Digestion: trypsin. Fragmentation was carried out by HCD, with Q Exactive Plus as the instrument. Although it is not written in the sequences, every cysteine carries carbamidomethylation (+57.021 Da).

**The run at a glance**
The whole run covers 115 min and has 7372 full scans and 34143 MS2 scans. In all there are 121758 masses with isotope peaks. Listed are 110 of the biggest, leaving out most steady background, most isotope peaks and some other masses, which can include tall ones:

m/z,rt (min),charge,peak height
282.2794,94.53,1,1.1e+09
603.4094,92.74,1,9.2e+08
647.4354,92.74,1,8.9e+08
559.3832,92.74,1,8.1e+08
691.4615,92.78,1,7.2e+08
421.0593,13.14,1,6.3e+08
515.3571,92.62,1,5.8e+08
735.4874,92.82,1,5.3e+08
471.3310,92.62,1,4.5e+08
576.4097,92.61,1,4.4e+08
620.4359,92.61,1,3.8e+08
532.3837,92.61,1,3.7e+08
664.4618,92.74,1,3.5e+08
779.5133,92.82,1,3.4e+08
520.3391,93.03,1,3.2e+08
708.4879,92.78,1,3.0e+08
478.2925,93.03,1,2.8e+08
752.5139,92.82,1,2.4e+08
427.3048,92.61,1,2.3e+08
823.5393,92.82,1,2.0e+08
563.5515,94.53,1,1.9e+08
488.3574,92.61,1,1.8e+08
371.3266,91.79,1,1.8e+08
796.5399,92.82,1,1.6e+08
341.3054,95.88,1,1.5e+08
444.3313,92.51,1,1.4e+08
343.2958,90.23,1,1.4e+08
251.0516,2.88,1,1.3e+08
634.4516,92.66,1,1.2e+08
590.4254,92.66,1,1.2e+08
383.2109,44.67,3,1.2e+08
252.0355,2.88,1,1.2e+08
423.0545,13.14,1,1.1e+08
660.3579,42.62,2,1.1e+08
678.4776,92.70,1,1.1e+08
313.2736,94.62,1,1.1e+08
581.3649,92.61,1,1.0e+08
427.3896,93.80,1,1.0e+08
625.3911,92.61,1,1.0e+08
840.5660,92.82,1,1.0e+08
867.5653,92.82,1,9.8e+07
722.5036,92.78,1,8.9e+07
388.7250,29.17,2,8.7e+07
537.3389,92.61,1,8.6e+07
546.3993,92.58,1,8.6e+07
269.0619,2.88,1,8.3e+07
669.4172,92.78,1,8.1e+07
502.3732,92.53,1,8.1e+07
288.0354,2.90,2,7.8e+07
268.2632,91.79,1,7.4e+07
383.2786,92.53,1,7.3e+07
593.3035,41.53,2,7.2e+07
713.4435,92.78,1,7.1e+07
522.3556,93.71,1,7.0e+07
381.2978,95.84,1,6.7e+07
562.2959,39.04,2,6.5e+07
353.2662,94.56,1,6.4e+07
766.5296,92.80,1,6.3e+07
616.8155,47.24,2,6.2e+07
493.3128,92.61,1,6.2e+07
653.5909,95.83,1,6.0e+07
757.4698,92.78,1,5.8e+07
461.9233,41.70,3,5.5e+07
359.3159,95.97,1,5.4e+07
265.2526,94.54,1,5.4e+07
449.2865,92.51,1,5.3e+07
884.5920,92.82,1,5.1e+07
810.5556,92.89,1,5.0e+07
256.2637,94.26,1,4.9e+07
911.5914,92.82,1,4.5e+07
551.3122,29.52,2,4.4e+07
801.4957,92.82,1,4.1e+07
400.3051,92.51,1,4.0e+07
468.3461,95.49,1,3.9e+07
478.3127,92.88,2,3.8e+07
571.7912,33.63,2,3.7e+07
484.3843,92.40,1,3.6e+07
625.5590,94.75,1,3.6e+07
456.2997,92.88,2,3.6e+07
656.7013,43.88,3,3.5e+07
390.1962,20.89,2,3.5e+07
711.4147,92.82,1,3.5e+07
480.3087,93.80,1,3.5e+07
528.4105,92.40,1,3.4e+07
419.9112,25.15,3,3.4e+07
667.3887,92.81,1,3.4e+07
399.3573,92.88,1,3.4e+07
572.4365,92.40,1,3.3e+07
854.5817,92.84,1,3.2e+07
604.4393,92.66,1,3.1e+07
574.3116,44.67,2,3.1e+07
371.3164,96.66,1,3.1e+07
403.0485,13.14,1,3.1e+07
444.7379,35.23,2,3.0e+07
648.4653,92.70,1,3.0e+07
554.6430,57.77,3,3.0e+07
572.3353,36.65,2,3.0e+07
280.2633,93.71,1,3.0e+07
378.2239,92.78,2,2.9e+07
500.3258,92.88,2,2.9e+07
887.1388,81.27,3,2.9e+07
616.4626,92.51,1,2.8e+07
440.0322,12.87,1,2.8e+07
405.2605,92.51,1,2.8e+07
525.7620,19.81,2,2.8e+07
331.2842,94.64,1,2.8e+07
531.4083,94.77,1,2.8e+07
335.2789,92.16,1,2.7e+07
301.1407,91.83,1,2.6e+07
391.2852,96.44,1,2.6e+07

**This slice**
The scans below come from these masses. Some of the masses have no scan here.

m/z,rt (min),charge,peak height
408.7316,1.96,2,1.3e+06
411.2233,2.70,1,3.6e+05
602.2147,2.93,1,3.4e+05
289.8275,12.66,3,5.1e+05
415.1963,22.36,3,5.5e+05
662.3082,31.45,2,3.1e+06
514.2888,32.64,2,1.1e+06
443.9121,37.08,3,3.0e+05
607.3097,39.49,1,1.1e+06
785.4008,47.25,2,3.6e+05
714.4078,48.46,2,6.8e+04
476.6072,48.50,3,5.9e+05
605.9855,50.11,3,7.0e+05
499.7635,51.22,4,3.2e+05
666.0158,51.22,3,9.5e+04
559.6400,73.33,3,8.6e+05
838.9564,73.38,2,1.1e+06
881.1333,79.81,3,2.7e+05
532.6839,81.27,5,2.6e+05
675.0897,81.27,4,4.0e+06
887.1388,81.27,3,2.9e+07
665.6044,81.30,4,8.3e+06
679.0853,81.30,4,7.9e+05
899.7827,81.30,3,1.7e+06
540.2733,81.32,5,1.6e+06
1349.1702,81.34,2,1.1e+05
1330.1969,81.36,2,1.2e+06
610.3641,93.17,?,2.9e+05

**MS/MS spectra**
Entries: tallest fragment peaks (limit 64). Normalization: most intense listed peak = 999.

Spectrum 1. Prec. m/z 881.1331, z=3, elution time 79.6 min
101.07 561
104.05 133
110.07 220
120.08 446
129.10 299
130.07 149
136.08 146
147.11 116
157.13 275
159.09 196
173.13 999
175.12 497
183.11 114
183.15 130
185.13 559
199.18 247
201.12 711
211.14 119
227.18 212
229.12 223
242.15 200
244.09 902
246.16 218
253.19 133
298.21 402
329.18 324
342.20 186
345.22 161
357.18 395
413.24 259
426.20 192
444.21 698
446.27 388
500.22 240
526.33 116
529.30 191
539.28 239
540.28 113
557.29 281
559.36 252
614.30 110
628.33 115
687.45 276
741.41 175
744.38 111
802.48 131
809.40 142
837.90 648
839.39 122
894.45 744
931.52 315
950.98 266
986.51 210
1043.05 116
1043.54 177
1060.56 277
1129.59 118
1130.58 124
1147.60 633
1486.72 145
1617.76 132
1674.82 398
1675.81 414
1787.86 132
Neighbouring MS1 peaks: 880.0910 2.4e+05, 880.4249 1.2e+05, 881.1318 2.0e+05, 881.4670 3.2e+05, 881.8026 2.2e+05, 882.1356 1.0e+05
Shortlist: {"SLQDIIAILGMD(-h2o)ELSEEDKLTVAR": "moderate", "SLQDIIAILGMDE(-h2o)LSEEDKLTVAR": "very weak"}
Peak labels (top candidate): 175.12 y1 +R | 246.16 y2 +A | 345.22 y3 +V | 446.27 y4 +T | 559.36 y5 +L | 687.45 y6 +K | 802.48 y7 +D | 931.52 y8 +E | 1060.56 y9 +E | 1147.60 y10 +S | 1486.72 y13 +D(-h2o)EL | 809.40 y14²⁺ +M | 837.90 y15²⁺ +G | 894.45 y16²⁺ +L | 950.98 y17²⁺ +I | 986.51 y18²⁺ +A | 1043.05 y19²⁺ +I | 201.12 b2 +SL | 329.18 b3 +Q | 444.21 b4 +D | 557.29 b5 +I | 741.41 b7 +IA | 1043.54 y9-NH3 | 1129.59 y10-H2O | 1130.58 y10-NH3 | 183.11 b2-H2O | 426.20 b4-H2O | 539.28 b5-H2O | 173.13 a2 | 529.30 a5 | 157.13 int. IA-CO | 185.13 int. IA | 199.18 int. II-CO | 227.18 int. II | 229.12 int. DI | 242.15 int. LQ | 244.09 int. QD | 298.21 int. IIA | 342.20 int. DII | 357.18 int. LQD | 413.24 int. DIIA | 101.07 immonium Q | 104.05 immonium M

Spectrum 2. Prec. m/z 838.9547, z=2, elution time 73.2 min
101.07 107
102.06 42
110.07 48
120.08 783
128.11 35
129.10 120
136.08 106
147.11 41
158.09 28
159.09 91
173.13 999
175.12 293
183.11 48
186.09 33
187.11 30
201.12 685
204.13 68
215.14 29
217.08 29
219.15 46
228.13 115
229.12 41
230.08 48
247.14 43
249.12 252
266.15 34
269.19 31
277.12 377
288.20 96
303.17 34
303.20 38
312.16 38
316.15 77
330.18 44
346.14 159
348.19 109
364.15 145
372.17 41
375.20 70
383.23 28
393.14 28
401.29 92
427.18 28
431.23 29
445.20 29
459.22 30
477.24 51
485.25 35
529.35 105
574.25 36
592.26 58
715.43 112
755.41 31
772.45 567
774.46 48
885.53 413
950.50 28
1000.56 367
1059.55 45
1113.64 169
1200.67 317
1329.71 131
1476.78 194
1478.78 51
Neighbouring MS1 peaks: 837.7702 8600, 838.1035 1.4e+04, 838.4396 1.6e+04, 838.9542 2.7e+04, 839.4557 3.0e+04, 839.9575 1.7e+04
Shortlist: {"TVFESLDIGWQLLR": "very strong"}
Peak labels: 175.12 y1 +R | 288.20 y2 +L | 401.29 y3 +L | 529.35 y4 +Q | 715.43 y5 +W | 772.45 y6 +G | 885.53 y7 +I | 1000.56 y8 +D | 1113.64 y9 +L | 1200.67 y10 +S | 1329.71 y11 +E | 1476.78 y12 +F | 201.12 b2 +TV | 348.19 b3 +F | 477.24 b4 +E | 158.09 y1-NH3 | 183.11 b2-H2O | 330.18 b3-H2O | 459.22 b4-H2O | 173.13 a2 | 217.08 int. ES | 219.15 int. VF-CO | 229.12 int. LD | 247.14 int. VF | 249.12 int. FE-CO | 277.12 int. FE | 316.15 int. SLD | 346.14 int. FES-H2O | 364.15 int. FES | 372.17 int. GWQ | 445.20 int. ESLD | 485.25 int. IGWQ | 101.07 immonium Q | 102.06 immonium E | 120.08 immonium F | 159.09 immonium W

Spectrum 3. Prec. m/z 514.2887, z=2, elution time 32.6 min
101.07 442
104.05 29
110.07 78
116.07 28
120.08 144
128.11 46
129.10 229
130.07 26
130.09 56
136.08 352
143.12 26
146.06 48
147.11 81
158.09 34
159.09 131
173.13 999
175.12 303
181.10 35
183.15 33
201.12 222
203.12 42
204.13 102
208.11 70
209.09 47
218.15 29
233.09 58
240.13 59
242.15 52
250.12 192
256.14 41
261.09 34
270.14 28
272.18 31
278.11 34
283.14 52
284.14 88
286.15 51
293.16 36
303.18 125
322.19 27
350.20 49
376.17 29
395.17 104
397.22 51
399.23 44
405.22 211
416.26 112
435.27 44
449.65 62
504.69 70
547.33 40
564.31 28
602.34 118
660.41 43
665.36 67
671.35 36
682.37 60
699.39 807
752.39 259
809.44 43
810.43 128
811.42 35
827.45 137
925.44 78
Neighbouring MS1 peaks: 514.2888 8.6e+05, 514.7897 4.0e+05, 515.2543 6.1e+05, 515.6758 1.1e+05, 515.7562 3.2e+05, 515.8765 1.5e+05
Shortlist: {"SIQPWLQR": "very strong"}
Peak labels: 175.12 y1 +R | 303.18 y2 +Q | 416.26 y3 +L | 602.34 y4 +W | 699.39 y5 +P | 350.20 y5²⁺ | 827.45 y6 +Q | 201.12 b2 +SI | 158.09 y1-NH3 | 286.15 y2-NH3 | 399.23 y3-NH3 | 293.16 y4-NH3²⁺ | 682.37 y5-NH3 | 810.43 y6-NH3 | 173.13 a2 | 242.15 int. IQ | 256.14 int. PW-CO | 284.14 int. PW | 397.22 int. PWL | 101.07 immonium Q | 159.09 immonium W
Probable co-eluting peptide: NYSTELFR, charge 2, m/z 515.25; its peaks: 278.11 b2 | 322.19 y2 | 435.27 y3 | 564.31 y4 | 665.36 y5 | 752.39 y6

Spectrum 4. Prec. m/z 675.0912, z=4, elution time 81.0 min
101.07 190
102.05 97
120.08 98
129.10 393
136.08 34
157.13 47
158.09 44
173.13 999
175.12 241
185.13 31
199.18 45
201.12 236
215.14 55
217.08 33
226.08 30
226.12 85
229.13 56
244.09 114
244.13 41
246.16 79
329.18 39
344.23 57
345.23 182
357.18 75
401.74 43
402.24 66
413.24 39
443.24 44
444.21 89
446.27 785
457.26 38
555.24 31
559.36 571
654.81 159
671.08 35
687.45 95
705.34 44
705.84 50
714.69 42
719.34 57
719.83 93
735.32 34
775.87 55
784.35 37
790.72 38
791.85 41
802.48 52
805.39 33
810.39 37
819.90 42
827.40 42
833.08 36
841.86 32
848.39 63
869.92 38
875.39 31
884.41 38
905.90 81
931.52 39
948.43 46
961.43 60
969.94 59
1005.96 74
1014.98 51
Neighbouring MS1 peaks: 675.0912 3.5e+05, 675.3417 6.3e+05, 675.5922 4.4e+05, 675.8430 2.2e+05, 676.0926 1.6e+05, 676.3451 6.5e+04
Shortlist: {"SLQDIIAILGMDELSEEDKLTVAR plus a calcium ion in place of two protons (+37.947 Da), site not determined": "weak"}
Peak labels: 175.12 y1 +R | 246.16 y2 +A | 345.23 y3 +V | 446.27 y4 +T | 559.36 y5 +L | 687.45 y6 +K | 344.23 y6²⁺ | 802.48 y7 +D | 401.74 y7²⁺ | 931.52 y8 +E | 833.08 y22³⁺ | 201.12 b2 +SL | 329.18 b3 +Q | 444.21 b4 +D | 158.09 y1-NH3 | 229.13 y2-NH3 | 457.26 y8-H2O²⁺ | 173.13 a2 | 157.13 int. IA-CO | 185.13 int. IA | 215.14 int. LT | 217.08 int. SE | 244.09 int. QD | 244.13 int. DK | 357.18 int. LQD | 413.24 int. DIIA | 101.07 immonium Q | 102.05 immonium E

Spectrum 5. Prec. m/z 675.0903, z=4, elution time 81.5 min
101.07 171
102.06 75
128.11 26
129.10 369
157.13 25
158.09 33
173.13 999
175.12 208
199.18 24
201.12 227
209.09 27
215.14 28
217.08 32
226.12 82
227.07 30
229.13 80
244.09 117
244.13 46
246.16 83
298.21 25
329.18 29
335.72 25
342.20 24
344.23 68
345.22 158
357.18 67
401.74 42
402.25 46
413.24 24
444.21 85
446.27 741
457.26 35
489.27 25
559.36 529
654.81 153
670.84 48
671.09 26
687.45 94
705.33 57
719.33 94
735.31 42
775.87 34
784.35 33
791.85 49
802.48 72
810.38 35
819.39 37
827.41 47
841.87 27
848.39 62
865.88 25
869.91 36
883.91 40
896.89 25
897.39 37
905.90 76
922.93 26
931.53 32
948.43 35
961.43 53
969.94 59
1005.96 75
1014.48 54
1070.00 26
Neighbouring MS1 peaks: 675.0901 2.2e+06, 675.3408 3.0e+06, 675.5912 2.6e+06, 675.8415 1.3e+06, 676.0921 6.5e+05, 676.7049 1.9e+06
Shortlist: {"SLQDIIAILGMDELSEEDKLTVAR with a calcium ion in place of two protons (+37.947 Da); the site is not settled": "strong"}
Peak labels: 175.12 y1 +R | 246.16 y2 +A | 345.22 y3 +V | 446.27 y4 +T | 559.36 y5 +L | 687.45 y6 +K | 344.23 y6²⁺ | 802.48 y7 +D | 401.74 y7²⁺ | 931.53 y8 +E | 865.88 y15²⁺ | 1014.48 y18²⁺ +AIL | 201.12 b2 +SL | 329.18 b3 +Q | 444.21 b4 +D | 1070.00 b19²⁺ | 158.09 y1-NH3 | 229.13 y2-NH3 | 335.72 y6-NH3²⁺ | 457.26 y8-H2O²⁺ | 705.33 y12-H2O²⁺ | 173.13 a2 | 670.84 prec-NH3⁴⁺ | 215.14 int. LT | 217.08 int. SE | 244.09 int. QD | 244.13 int. DK | 298.21 int. IIA | 342.20 int. DII | 357.18 int. LQD | 413.24 int. DIIA | 101.07 immonium Q | 102.06 immonium E | 671.09 prec-NH3⁴⁺ 13C

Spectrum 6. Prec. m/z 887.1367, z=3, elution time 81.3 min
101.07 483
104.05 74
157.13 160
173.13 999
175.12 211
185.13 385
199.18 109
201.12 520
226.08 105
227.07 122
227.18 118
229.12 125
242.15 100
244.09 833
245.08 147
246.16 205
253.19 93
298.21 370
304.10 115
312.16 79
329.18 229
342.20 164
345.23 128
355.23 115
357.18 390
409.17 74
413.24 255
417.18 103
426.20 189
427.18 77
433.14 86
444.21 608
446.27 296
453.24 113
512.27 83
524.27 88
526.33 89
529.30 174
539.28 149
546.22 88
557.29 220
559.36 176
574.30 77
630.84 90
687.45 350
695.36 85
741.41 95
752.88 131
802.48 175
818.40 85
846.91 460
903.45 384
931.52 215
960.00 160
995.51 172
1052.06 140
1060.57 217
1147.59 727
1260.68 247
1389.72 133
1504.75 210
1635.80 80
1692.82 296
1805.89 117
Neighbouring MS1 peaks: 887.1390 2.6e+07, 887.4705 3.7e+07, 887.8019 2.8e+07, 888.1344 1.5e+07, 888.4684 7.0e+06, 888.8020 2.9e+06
Relative to scan 5, the neutral mass is about 37.94 Da lighter. Shared peaks include that scan's y1, y2, y3, y4, y5, y6, y7 and y8. Moved by the same mass, divided by the ion's charge: that scan's y15²⁺ to 846.91, y18²⁺ to 995.51.
Shortlist: {"SLQDIIAILGMDELSEEDKLTVAR": "very strong"}
Peak labels: 175.12 y1 +R | 246.16 y2 +A | 345.23 y3 +V | 446.27 y4 +T | 559.36 y5 +L | 687.45 y6 +K | 802.48 y7 +D | 931.52 y8 +E | 1060.57 y9 +E | 1147.59 y10 +S | 574.30 y10²⁺ | 1260.68 y11 +L | 630.84 y11²⁺ | 1389.72 y12 +E | 695.36 y12²⁺ | 1504.75 y13 +D | 752.88 y13²⁺ | 1635.80 y14 +M | 818.40 y14²⁺ | 1692.82 y15 +G | 846.91 y15²⁺ | 1805.89 y16 +L | 903.45 y16²⁺ | 960.00 y17²⁺ +I | 995.51 y18²⁺ +A | 1052.06 y19²⁺ +I | 201.12 b2 +SL | 329.18 b3 +Q | 444.21 b4 +D | 557.29 b5 +I | 741.41 b7 +IA | 312.16 b3-NH3 | 426.20 b4-H2O | 427.18 b4-NH3 | 539.28 b5-H2O | 173.13 a2 | 529.30 a5 | 157.13 int. IA-CO | 185.13 int. IA | 199.18 int. II-CO | 227.07 int. DE-H2O | 227.18 int. II | 229.12 int. DI | 242.15 int. LQ | 244.09 int. QD | 245.08 int. DE | 298.21 int. IIA | 304.10 int. GMD | 342.20 int. DII | 355.23 int. AILG | 357.18 int. LQD | 413.24 int. DIIA | 417.18 int. LGMD | 433.14 int. GMDE | 101.07 immonium Q | 104.05 immonium M

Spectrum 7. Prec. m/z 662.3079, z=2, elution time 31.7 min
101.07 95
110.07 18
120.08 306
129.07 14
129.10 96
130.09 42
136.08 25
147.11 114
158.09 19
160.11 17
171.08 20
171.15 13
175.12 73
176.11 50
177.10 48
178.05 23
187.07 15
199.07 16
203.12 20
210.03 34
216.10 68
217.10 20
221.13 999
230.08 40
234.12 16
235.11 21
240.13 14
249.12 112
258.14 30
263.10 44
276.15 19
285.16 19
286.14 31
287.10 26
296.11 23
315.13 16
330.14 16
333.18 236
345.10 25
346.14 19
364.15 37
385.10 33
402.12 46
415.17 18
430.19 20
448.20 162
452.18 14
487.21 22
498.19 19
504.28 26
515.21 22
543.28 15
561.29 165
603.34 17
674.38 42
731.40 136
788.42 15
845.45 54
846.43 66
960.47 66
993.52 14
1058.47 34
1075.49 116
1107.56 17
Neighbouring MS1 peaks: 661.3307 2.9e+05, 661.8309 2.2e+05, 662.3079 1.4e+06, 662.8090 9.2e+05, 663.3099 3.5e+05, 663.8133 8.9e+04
Shortlist: unassigned

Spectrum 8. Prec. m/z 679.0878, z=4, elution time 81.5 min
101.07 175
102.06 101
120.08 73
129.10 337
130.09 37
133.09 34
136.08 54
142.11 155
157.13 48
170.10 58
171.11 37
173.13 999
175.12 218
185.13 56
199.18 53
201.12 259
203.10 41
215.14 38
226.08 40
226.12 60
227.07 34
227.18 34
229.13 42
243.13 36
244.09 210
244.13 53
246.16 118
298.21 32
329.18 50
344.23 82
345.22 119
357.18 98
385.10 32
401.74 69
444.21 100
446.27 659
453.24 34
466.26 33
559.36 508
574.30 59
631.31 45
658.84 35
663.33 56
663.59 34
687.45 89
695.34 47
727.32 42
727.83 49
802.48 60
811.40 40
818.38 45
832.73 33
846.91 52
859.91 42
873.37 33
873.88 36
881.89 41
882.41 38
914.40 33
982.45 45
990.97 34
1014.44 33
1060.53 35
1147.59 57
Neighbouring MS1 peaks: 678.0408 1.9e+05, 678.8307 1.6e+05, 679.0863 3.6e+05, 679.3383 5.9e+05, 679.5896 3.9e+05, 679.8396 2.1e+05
Against scan 5, this peptide measures about 15.99 Da heavier. The peaks in common include scan 5's y2, y3, y4, y5, y6, y6²⁺, y7 and y7²⁺. Shifted by that mass, divided by the ion's charge: that scan's y15²⁺ to 873.88.
Shortlist: {"SLQDIIAILGM(ox)DELSEEDKLTVAR and a calcium ion in place of two protons (+37.947 Da), position not fixed by the fragments": "strong"}
Peak labels: 175.12 y1 +R | 246.16 y2 +A | 345.22 y3 +V | 446.27 y4 +T | 559.36 y5 +L | 687.45 y6 +K | 344.23 y6²⁺ | 802.48 y7 +D | 401.74 y7²⁺ | 466.26 y8²⁺ +E | 1147.59 y10 +SE | 574.30 y10²⁺ | 873.88 y15²⁺ | 201.12 b2 +SL | 329.18 b3 +Q | 444.21 b4 +D | 229.13 y2-NH3 | 173.13 a2 | 157.13 int. IA-CO | 171.11 int. LG | 185.13 int. IA | 199.18 int. II-CO | 215.14 int. LT | 227.18 int. II | 243.13 int. EL | 244.09 int. QD | 244.13 int. DK | 298.21 int. IIA | 357.18 int. LQD | 101.07 immonium Q | 102.06 immonium E

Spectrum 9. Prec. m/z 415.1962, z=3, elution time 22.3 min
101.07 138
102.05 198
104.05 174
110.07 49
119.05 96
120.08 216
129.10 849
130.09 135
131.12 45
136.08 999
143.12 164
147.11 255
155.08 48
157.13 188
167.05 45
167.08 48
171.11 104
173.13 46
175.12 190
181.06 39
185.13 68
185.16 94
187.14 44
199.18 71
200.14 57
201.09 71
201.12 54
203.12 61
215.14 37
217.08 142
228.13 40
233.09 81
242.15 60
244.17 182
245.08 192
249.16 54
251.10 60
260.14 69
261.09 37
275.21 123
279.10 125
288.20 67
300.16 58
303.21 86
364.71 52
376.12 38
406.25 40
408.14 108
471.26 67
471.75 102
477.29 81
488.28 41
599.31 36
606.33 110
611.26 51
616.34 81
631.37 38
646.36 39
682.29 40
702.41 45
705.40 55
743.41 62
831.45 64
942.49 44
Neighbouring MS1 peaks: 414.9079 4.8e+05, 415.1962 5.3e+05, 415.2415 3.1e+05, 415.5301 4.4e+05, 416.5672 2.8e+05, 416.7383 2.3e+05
Shortlist: {"YDEMVEAMKK": "very strong"}
Peak labels: 147.11 y1 +K | 275.21 y2 +K | 406.25 y3 +M | 477.29 y4 +A | 606.33 y5 +E | 705.40 y6 +V | 279.10 b2 +YD | 408.14 b3 +E | 129.10 y1-H2O | 130.09 y1-NH3 | 261.09 b2-H2O | 251.10 a2 | 300.16 int. VEA | 376.12 int. DEM | 102.05 immonium E | 104.05 immonium M | 136.08 immonium Y

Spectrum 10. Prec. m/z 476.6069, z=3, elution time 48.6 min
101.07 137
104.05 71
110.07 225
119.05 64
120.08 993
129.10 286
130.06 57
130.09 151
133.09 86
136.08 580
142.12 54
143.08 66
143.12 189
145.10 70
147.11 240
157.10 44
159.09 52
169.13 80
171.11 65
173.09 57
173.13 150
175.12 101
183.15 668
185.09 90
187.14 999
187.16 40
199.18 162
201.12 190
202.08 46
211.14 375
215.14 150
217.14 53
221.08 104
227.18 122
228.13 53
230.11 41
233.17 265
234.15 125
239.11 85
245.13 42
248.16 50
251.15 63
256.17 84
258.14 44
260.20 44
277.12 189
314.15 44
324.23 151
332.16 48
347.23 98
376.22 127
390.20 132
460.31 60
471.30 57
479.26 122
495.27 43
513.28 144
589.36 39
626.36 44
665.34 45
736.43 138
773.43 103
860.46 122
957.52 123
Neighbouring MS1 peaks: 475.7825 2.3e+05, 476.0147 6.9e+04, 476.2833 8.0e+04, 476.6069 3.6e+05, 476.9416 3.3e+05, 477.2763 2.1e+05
Shortlist: {"PILFPSFIHTQK": "very strong"}
Peak labels: 147.11 y1 +K | 376.22 y3 +TQ | 513.28 y4 +H | 626.36 y5 +I | 773.43 y6 +F | 860.46 y7 +S | 957.52 y8 +P | 479.26 y8²⁺ | 211.14 b2 +PI | 324.23 b3 +L | 471.30 b4 +F | 129.10 y1-H2O | 130.09 y1-NH3 | 258.14 y2-NH3 | 495.27 y4-H2O | 183.15 a2 | 314.15 int. FPS-H2O | 332.16 int. FPS | 101.07 immonium Q | 110.07 immonium H | 120.08 immonium F

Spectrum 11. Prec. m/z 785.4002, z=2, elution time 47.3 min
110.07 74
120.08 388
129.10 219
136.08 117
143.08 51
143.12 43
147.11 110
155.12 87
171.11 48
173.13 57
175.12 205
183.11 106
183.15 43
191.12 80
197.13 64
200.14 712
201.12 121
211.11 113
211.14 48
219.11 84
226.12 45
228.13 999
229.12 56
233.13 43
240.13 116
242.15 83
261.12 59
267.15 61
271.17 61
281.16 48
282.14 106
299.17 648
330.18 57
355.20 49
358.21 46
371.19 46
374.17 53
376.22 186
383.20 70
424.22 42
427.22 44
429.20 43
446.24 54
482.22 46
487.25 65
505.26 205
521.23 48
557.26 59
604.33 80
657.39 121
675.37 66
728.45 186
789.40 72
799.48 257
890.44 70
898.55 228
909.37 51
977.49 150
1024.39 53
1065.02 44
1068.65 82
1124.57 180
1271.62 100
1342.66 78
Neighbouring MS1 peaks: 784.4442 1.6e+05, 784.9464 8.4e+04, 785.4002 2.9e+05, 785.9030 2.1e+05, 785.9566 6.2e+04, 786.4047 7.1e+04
Shortlist: {"NLAFFSTNAVEGTAK": "very strong"}
Peak labels: 147.11 y1 +K | 376.22 y4 +GTA | 505.26 y5 +E | 604.33 y6 +V | 675.37 y7 +A | 789.40 y8 +N | 890.44 y9 +T | 977.49 y10 +S | 1124.57 y11 +F | 1271.62 y12 +F | 1342.66 y13 +A | 228.13 b2 +NL | 299.17 b3 +A | 446.24 b4 +F | 129.10 y1-H2O | 201.12 y2-NH3 | 358.21 y4-H2O | 487.25 y5-H2O | 211.11 b2-NH3 | 281.16 b3-H2O | 282.14 b3-NH3 | 200.14 a2 | 271.17 a3 | 143.12 int. AV-CO | 171.11 int. AV | 191.12 int. AF-CO | 219.11 int. AF | 229.12 int. VE | 374.17 int. STNA | 120.08 immonium F

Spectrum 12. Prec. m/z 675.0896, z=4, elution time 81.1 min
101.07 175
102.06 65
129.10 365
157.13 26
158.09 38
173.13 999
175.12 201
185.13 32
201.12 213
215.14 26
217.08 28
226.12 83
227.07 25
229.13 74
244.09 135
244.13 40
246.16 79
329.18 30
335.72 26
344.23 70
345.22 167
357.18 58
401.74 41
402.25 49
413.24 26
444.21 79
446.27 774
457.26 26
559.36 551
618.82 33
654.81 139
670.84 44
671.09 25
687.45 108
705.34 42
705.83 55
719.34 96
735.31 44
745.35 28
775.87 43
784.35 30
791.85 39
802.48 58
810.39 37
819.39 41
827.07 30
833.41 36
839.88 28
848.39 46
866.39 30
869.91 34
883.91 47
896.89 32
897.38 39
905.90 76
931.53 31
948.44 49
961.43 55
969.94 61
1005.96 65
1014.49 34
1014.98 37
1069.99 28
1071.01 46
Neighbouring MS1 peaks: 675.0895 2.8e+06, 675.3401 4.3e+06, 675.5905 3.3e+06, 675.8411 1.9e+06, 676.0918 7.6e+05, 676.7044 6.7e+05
The same precursor as scan 5 and at about the same time. Recurring here: scan 5's y4, y5, y6, y6²⁺, y7, y7²⁺, y8 and y18²⁺.
Shortlist: {"SLQDIIAILGMDELSEEDKLTVAR plus a calcium ion in place of two protons (+37.947 Da), site not determined": "strong"}
Peak labels: 175.12 y1 +R | 246.16 y2 +A | 345.22 y3 +V | 446.27 y4 +T | 559.36 y5 +L | 687.45 y6 +K | 344.23 y6²⁺ | 802.48 y7 +D | 401.74 y7²⁺ | 931.53 y8 +E | 1014.49 y18²⁺ | 201.12 b2 +SL | 329.18 b3 +Q | 444.21 b4 +D | 1069.99 b19²⁺ | 158.09 y1-NH3 | 229.13 y2-NH3 | 335.72 y6-NH3²⁺ | 457.26 y8-H2O²⁺ | 705.34 y12-H2O²⁺ | 173.13 a2 | 670.84 prec-NH3⁴⁺ | 157.13 int. IA-CO | 185.13 int. IA | 215.14 int. LT | 217.08 int. SE | 244.09 int. QD | 244.13 int. DK | 357.18 int. LQD | 413.24 int. DIIA | 101.07 immonium Q | 102.06 immonium E | 671.09 prec-NH3⁴⁺ 13C | 705.83 y12-H2O²⁺ 13C

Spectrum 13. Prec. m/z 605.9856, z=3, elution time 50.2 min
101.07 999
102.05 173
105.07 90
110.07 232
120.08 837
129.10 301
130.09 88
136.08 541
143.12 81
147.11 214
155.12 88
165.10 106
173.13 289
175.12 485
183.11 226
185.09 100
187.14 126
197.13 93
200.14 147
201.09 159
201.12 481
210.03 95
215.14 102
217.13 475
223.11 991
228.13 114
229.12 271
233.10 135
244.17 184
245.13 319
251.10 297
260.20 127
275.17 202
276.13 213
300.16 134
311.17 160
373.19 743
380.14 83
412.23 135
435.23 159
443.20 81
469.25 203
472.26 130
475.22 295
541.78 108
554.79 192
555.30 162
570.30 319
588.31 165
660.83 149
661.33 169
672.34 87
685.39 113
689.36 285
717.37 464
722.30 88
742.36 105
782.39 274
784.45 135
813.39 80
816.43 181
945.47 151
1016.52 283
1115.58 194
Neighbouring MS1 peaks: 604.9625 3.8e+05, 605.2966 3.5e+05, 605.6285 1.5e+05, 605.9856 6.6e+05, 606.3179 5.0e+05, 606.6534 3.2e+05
Shortlist: {"LSQPFQVAEVFTGHAGK": "very strong"}
Peak labels: 147.11 y1 +K | 275.17 y3 +AG | 412.23 y4 +H | 469.25 y5 +G | 570.30 y6 +T | 717.37 y7 +F | 816.43 y8 +V | 945.47 y9 +E | 1016.52 y10 +A | 1115.58 y11 +V | 201.12 b2 +LS | 129.10 y1-H2O | 130.09 y1-NH3 | 183.11 b2-H2O | 311.17 b3-H2O | 555.30 b5-H2O | 173.13 a2 | 300.16 int. VAE | 373.19 int. QPF | 443.20 int. FTGH | 472.26 int. PFQV | 672.34 int. PFQVAE | 101.07 immonium Q | 102.05 immonium E | 110.07 immonium H | 120.08 immonium F

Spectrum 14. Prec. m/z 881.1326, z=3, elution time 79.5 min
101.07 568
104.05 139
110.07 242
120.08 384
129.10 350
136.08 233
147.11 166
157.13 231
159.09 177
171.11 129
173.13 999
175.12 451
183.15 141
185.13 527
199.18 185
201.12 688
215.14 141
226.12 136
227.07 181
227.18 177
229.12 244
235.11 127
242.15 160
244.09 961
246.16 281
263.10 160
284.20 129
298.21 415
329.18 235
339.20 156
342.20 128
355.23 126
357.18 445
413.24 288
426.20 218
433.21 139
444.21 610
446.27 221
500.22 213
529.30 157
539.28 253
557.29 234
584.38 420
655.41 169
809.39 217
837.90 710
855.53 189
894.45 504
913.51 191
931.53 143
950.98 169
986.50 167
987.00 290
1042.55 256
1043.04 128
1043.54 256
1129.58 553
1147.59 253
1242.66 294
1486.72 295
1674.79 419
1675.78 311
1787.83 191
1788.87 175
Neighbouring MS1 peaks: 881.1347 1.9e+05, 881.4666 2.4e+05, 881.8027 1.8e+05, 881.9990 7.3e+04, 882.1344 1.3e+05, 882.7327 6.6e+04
Shortlist: no peptide assigned

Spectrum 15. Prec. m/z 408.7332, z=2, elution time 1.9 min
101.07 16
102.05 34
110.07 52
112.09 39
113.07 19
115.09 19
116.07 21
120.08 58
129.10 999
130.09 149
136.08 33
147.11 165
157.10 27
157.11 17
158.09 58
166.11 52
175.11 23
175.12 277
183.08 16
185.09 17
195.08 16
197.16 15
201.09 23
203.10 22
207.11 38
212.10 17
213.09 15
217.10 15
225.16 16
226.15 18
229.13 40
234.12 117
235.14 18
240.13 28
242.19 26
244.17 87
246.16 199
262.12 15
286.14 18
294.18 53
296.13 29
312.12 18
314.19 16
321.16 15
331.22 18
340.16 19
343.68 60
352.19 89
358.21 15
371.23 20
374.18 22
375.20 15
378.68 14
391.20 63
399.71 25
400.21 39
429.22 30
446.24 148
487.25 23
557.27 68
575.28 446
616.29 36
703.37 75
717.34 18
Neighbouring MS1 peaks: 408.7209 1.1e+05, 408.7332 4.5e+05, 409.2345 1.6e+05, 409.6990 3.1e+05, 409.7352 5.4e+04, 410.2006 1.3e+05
Shortlist: {"LKEAEAR": "strong"}
Peak labels: 175.12 y1 +R | 246.16 y2 +A | 375.20 y3 +E | 446.24 y4 +A | 575.28 y5 +E | 703.37 y6 +K | 352.19 y6²⁺ | 242.19 b2 +LK | 371.23 b3 +E | 157.11 y1-H2O | 158.09 y1-NH3 | 229.13 y2-NH3 | 557.27 y5-H2O | 343.68 y6-NH3²⁺ | 225.16 b2-NH3 | 102.05 immonium E | 112.09 immonium R-NH3

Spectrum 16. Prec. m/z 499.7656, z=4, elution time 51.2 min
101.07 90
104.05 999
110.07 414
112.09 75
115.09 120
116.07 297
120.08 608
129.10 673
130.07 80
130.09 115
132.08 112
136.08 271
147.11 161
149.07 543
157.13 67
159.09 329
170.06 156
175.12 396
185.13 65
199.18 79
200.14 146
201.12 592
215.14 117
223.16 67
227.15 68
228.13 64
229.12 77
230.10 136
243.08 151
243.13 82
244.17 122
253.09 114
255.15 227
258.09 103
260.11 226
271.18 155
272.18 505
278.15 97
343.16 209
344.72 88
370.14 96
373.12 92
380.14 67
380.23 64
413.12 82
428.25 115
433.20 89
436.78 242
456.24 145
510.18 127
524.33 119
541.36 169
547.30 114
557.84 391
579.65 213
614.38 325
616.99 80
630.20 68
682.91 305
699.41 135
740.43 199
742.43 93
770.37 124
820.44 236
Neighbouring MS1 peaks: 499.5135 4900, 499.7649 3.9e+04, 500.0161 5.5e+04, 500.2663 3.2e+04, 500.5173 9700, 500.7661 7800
Shortlist: {"MQPCDHIIEIAFPLRR": "strong"}
Peak labels: 175.12 y1 +R | 541.36 y4 +PLR | 271.18 y4²⁺ | 344.72 y5²⁺ +F | 380.23 y6²⁺ +A | 436.78 y7²⁺ +I | 557.84 y9²⁺ +IE | 614.38 y10²⁺ +I | 682.91 y11²⁺ +H | 740.43 y12²⁺ +D | 820.44 y13²⁺ +C | 547.30 y13³⁺ | 579.65 y14³⁺ +P | 260.11 b2 +MQ | 524.33 y4-NH3 | 742.43 y6-NH3 | 243.08 b2-NH3 | 157.13 int. IA-CO | 185.13 int. IA | 215.14 int. IE-CO | 230.10 int. PC-CO | 243.13 int. IE | 253.09 int. DH | 258.09 int. PC | 373.12 int. PCD | 413.12 int. CDH | 510.18 int. PCDH | 101.07 immonium Q | 104.05 immonium M | 110.07 immonium H | 112.09 immonium R-NH3 | 120.08 immonium F

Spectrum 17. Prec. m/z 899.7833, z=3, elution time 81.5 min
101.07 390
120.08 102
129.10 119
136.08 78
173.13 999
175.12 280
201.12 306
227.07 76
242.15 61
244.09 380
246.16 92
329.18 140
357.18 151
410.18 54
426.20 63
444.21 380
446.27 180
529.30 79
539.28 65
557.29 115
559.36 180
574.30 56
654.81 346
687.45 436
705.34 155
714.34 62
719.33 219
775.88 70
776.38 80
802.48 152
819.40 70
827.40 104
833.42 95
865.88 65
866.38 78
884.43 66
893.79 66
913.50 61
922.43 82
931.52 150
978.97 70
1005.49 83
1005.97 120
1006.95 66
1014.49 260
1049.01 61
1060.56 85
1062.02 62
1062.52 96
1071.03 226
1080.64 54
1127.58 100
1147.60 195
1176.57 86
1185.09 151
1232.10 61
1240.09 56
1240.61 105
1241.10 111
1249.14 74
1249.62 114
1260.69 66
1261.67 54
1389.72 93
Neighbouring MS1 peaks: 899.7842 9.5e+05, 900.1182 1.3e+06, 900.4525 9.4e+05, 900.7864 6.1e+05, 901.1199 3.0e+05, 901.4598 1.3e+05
Same neutral mass as scan 12, in a different charge state and at about the same time. A modification may sit on another residue here, which would move the fragments between the two sites. Shared peaks include that scan's y1, y2, y4, y5, y6, y7, y8 and y18²⁺.
Shortlist: {"SLQDIIAILGMDELSEEDKLTVAR with a calcium ion in place of two protons (+37.947 Da); the site is not settled": "strong"}
Peak labels: 175.12 y1 +R | 246.16 y2 +A | 446.27 y4 +TV | 559.36 y5 +L | 687.45 y6 +K | 802.48 y7 +D | 931.52 y8 +E | 1060.56 y9 +E | 1147.60 y10 +S | 574.30 y10²⁺ | 1260.69 y11 +L | 1389.72 y12 +E | 865.88 y15²⁺ +GMD(ca) | 922.43 y16²⁺ +L | 978.97 y17²⁺ +I | 1014.49 y18²⁺ +A | 1071.03 y19²⁺ +I | 1127.58 y20²⁺ +I | 1185.09 y21²⁺ +D | 201.12 b2 +SL | 329.18 b3 +Q | 444.21 b4 +D | 557.29 b5 +I | 913.50 y8-H2O | 1005.49 y18-H2O²⁺ | 1005.97 y18-NH3²⁺ | 1062.02 y19-H2O²⁺ | 1062.52 y19-NH3²⁺ | 1176.57 y21-NH3²⁺ | 1240.61 y22-NH3²⁺ | 426.20 b4-H2O | 539.28 b5-H2O | 173.13 a2 | 529.30 a5 | 893.79 prec-H2O³⁺ | 242.15 int. LQ | 244.09 int. QD | 357.18 int. LQD | 101.07 immonium Q | 866.38 y15²⁺ 13C

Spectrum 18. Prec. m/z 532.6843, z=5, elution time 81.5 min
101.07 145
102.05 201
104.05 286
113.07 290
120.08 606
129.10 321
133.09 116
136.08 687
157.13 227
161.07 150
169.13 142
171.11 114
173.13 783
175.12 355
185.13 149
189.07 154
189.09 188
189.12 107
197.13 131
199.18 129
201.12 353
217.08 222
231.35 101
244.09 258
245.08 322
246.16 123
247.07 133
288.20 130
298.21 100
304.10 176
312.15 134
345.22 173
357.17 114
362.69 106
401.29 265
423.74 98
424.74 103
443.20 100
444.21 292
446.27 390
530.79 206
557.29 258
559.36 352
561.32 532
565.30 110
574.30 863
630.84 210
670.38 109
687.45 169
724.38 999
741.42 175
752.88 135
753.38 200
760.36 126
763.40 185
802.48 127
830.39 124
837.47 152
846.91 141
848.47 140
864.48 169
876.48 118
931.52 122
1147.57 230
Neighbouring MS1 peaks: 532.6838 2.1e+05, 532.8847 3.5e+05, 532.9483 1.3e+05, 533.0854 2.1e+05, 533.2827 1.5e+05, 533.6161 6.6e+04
The same neutral mass as scan 6, at another charge and at about the same time. Shared peaks include that scan's y5, y6, y7, y8, y10²⁺, y11²⁺, y13²⁺ and y15²⁺.
Shortlist: {"SLQDIIAILGMDELSEEDKLTVAR": "very strong"}
Peak labels: 175.12 y1 +R | 246.16 y2 +A | 345.22 y3 +V | 446.27 y4 +T | 559.36 y5 +L | 687.45 y6 +K | 802.48 y7 +D | 931.52 y8 +E | 530.79 y9²⁺ +E | 574.30 y10²⁺ +S | 630.84 y11²⁺ +L | 752.88 y13²⁺ +DE | 846.91 y15²⁺ +GM | 201.12 b2 +SL | 444.21 b4 +QD | 557.29 b5 +I | 670.38 b6 +I | 741.42 b7 +A | 565.30 y10-H2O²⁺ | 312.15 b3-NH3 | 724.38 b7-NH3 | 837.47 b8-NH3 | 173.13 a2 | 157.13 int. IA-CO | 161.07 int. GM-CO | 171.11 int. LG | 185.13 int. IA | 189.07 int. GM | 189.09 int. SE-CO | 217.08 int. SE | 244.09 int. QD | 245.08 int. DE | 247.07 int. MD | 298.21 int. IIA | 304.10 int. GMD | 101.07 immonium Q | 102.05 immonium E | 104.05 immonium M | 753.38 y13²⁺ 13C

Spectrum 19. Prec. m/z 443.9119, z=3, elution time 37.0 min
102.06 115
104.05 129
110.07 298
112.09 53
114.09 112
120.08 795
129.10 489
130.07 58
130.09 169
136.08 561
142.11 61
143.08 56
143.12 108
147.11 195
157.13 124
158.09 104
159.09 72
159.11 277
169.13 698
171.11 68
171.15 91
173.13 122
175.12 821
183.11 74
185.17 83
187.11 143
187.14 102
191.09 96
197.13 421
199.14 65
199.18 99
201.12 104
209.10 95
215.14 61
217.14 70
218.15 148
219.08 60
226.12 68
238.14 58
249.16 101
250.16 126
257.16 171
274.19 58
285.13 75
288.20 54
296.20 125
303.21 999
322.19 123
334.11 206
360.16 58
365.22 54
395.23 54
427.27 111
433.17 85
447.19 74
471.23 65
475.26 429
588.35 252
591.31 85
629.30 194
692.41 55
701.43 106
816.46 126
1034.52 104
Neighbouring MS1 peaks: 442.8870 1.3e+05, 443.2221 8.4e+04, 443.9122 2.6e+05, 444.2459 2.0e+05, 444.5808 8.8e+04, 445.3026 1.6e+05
Shortlist: {"PVVSMDLIGDKR": "very strong"}
Peak labels: 175.12 y1 +R | 303.21 y2 +K | 475.26 y4 +GD | 238.14 y4²⁺ | 588.35 y5 +I | 701.43 y6 +L | 816.46 y7 +D | 1034.52 y9 +SM | 197.13 b2 +PV | 296.20 b3 +V | 629.30 b6 +SMD | 158.09 y1-NH3 | 365.22 b4-H2O | 169.13 a2 | 143.12 int. IG-CO | 159.11 int. VS-CO | 171.11 int. IG | 171.15 int. VV-CO | 187.11 int. VS | 191.09 int. SM-CO | 199.14 int. VV | 219.08 int. SM | 334.11 int. SMD | 360.16 int. MDL | 433.17 int. VSMD | 447.19 int. SMDL | 104.05 immonium M | 112.09 immonium R-NH3

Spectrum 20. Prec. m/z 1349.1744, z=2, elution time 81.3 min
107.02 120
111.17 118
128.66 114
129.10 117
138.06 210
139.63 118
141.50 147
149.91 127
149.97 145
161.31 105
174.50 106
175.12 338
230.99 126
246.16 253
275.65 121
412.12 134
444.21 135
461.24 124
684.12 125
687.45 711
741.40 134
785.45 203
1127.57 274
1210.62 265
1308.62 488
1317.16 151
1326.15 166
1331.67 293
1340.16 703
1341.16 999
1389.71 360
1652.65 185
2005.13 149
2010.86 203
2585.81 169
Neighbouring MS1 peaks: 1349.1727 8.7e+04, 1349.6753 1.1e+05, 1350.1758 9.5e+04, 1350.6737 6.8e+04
Shortlist: {"SLQDIIAILGMDELSEEDKLTVAR plus a calcium ion in place of two protons (+37.947 Da), site not determined": "weak"}
Peak labels: 175.12 y1 +R | 246.16 y2 +A | 687.45 y6 | 1389.71 y12 | 1127.57 y20²⁺ | 444.21 b4 | 741.40 b7 +IIA | 1308.62 b12 | 2010.86 b18 | 785.45 y7-NH3 | 1340.16 prec-H2O²⁺

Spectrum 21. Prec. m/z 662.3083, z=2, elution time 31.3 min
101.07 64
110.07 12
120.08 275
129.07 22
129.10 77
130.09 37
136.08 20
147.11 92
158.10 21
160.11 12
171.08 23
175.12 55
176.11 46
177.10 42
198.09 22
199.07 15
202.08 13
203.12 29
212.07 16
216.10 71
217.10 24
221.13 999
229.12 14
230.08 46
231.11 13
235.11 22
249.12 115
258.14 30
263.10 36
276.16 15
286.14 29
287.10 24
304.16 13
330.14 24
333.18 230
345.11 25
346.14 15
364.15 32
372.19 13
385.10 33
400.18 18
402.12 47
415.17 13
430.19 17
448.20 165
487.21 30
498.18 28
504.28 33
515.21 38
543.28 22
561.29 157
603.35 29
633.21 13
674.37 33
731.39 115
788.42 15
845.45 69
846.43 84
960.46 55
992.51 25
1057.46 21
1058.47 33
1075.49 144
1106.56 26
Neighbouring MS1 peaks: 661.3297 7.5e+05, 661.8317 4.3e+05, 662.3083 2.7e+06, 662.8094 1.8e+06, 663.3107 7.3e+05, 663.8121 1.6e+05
Shortlist: none found

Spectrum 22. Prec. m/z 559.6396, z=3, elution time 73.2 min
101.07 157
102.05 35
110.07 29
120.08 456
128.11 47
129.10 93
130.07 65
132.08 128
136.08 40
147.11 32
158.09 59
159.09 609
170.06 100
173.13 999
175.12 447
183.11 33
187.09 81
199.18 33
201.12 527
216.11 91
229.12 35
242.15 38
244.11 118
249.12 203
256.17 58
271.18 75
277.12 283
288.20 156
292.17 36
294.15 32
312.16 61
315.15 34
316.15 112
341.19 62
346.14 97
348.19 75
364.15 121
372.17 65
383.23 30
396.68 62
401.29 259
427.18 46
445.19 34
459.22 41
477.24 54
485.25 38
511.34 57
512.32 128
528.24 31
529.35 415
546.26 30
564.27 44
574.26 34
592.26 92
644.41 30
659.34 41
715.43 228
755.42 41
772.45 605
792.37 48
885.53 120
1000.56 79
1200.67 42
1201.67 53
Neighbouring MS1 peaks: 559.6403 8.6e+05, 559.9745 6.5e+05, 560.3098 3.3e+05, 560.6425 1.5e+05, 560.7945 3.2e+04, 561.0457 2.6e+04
The same neutral mass as scan 2, in a different charge state and at about the same time. The peaks in common include scan 2's y2, y3, y4, y5, y6, y7, y8 and y10.
Shortlist: {"TVFESLDIGWQLLR": "very strong"}
Peak labels: 175.12 y1 +R | 288.20 y2 +L | 401.29 y3 +L | 529.35 y4 +Q | 715.43 y5 +W | 772.45 y6 +G | 885.53 y7 +I | 1000.56 y8 +D | 1200.67 y10 +SL | 201.12 b2 +TV | 348.19 b3 +F | 477.24 b4 +E | 564.27 b5 +S | 792.37 b7 +LD | 158.09 y1-NH3 | 271.18 y2-NH3 | 511.34 y4-H2O | 512.32 y4-NH3 | 755.42 y6-NH3 | 183.11 b2-H2O | 459.22 b4-H2O | 546.26 b5-H2O | 659.34 b6-H2O | 173.13 a2 | 216.11 int. GW-CO | 229.12 int. LD | 242.15 int. QL | 244.11 int. GW | 249.12 int. FE-CO | 277.12 int. FE | 315.15 int. WQ | 316.15 int. SLD | 346.14 int. FES-H2O | 364.15 int. FES | 372.17 int. GWQ | 445.19 int. ESLD | 485.25 int. IGWQ | 101.07 immonium Q | 102.05 immonium E | 120.08 immonium F | 159.09 immonium W | 1201.67 y10 13C

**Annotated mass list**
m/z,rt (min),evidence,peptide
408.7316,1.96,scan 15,LKEAEAR
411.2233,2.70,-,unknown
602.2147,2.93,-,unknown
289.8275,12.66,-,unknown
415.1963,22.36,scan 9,YDEMVEAMKK
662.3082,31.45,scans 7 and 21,unknown
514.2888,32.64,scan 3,SIQPWLQR
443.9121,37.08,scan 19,PVVSMDLIGDKR
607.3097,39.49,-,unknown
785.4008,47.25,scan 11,NLAFFSTNAVEGTAK
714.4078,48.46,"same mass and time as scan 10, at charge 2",PILFPSFIHTQK
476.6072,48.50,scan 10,PILFPSFIHTQK
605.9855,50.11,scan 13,LSQPFQVAEVFTGHAGK
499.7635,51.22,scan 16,MQPCDHIIEIAFPLRR
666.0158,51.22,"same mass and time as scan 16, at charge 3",MQPCDHIIEIAFPLRR
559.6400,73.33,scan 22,TVFESLDIGWQLLR
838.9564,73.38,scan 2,TVFESLDIGWQLLR
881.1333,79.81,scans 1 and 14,SLQDIIAILGMD(-h2o)ELSEEDKLTVAR (site uncertain)
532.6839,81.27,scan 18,SLQDIIAILGMDELSEEDKLTVAR
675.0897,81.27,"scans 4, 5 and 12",SLQDIIAILGMDELSEEDKLTVAR with a calcium ion in place of two protons (+37.947 Da) (unlocalised)
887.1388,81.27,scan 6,SLQDIIAILGMDELSEEDKLTVAR
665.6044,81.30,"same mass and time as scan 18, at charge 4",SLQDIIAILGMDELSEEDKLTVAR
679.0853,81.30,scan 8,"SLQDIIAILGM(ox)DELSEEDKLTVAR plus a calcium ion in place of two protons (+37.947 Da), site not determined"
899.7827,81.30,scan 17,"SLQDIIAILGMDELSEEDKLTVAR plus a calcium ion in place of two protons (+37.947 Da), site not determined"
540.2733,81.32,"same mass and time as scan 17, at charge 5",SLQDIIAILGMDELSEEDKLTVAR with a calcium ion in place of two protons (+37.947 Da); the site is not settled
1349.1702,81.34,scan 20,"SLQDIIAILGMDELSEEDKLTVAR plus a calcium ion in place of two protons (+37.947 Da), site not determined (only a guess)"
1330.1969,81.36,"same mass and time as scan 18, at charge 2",SLQDIIAILGMDELSEEDKLTVAR
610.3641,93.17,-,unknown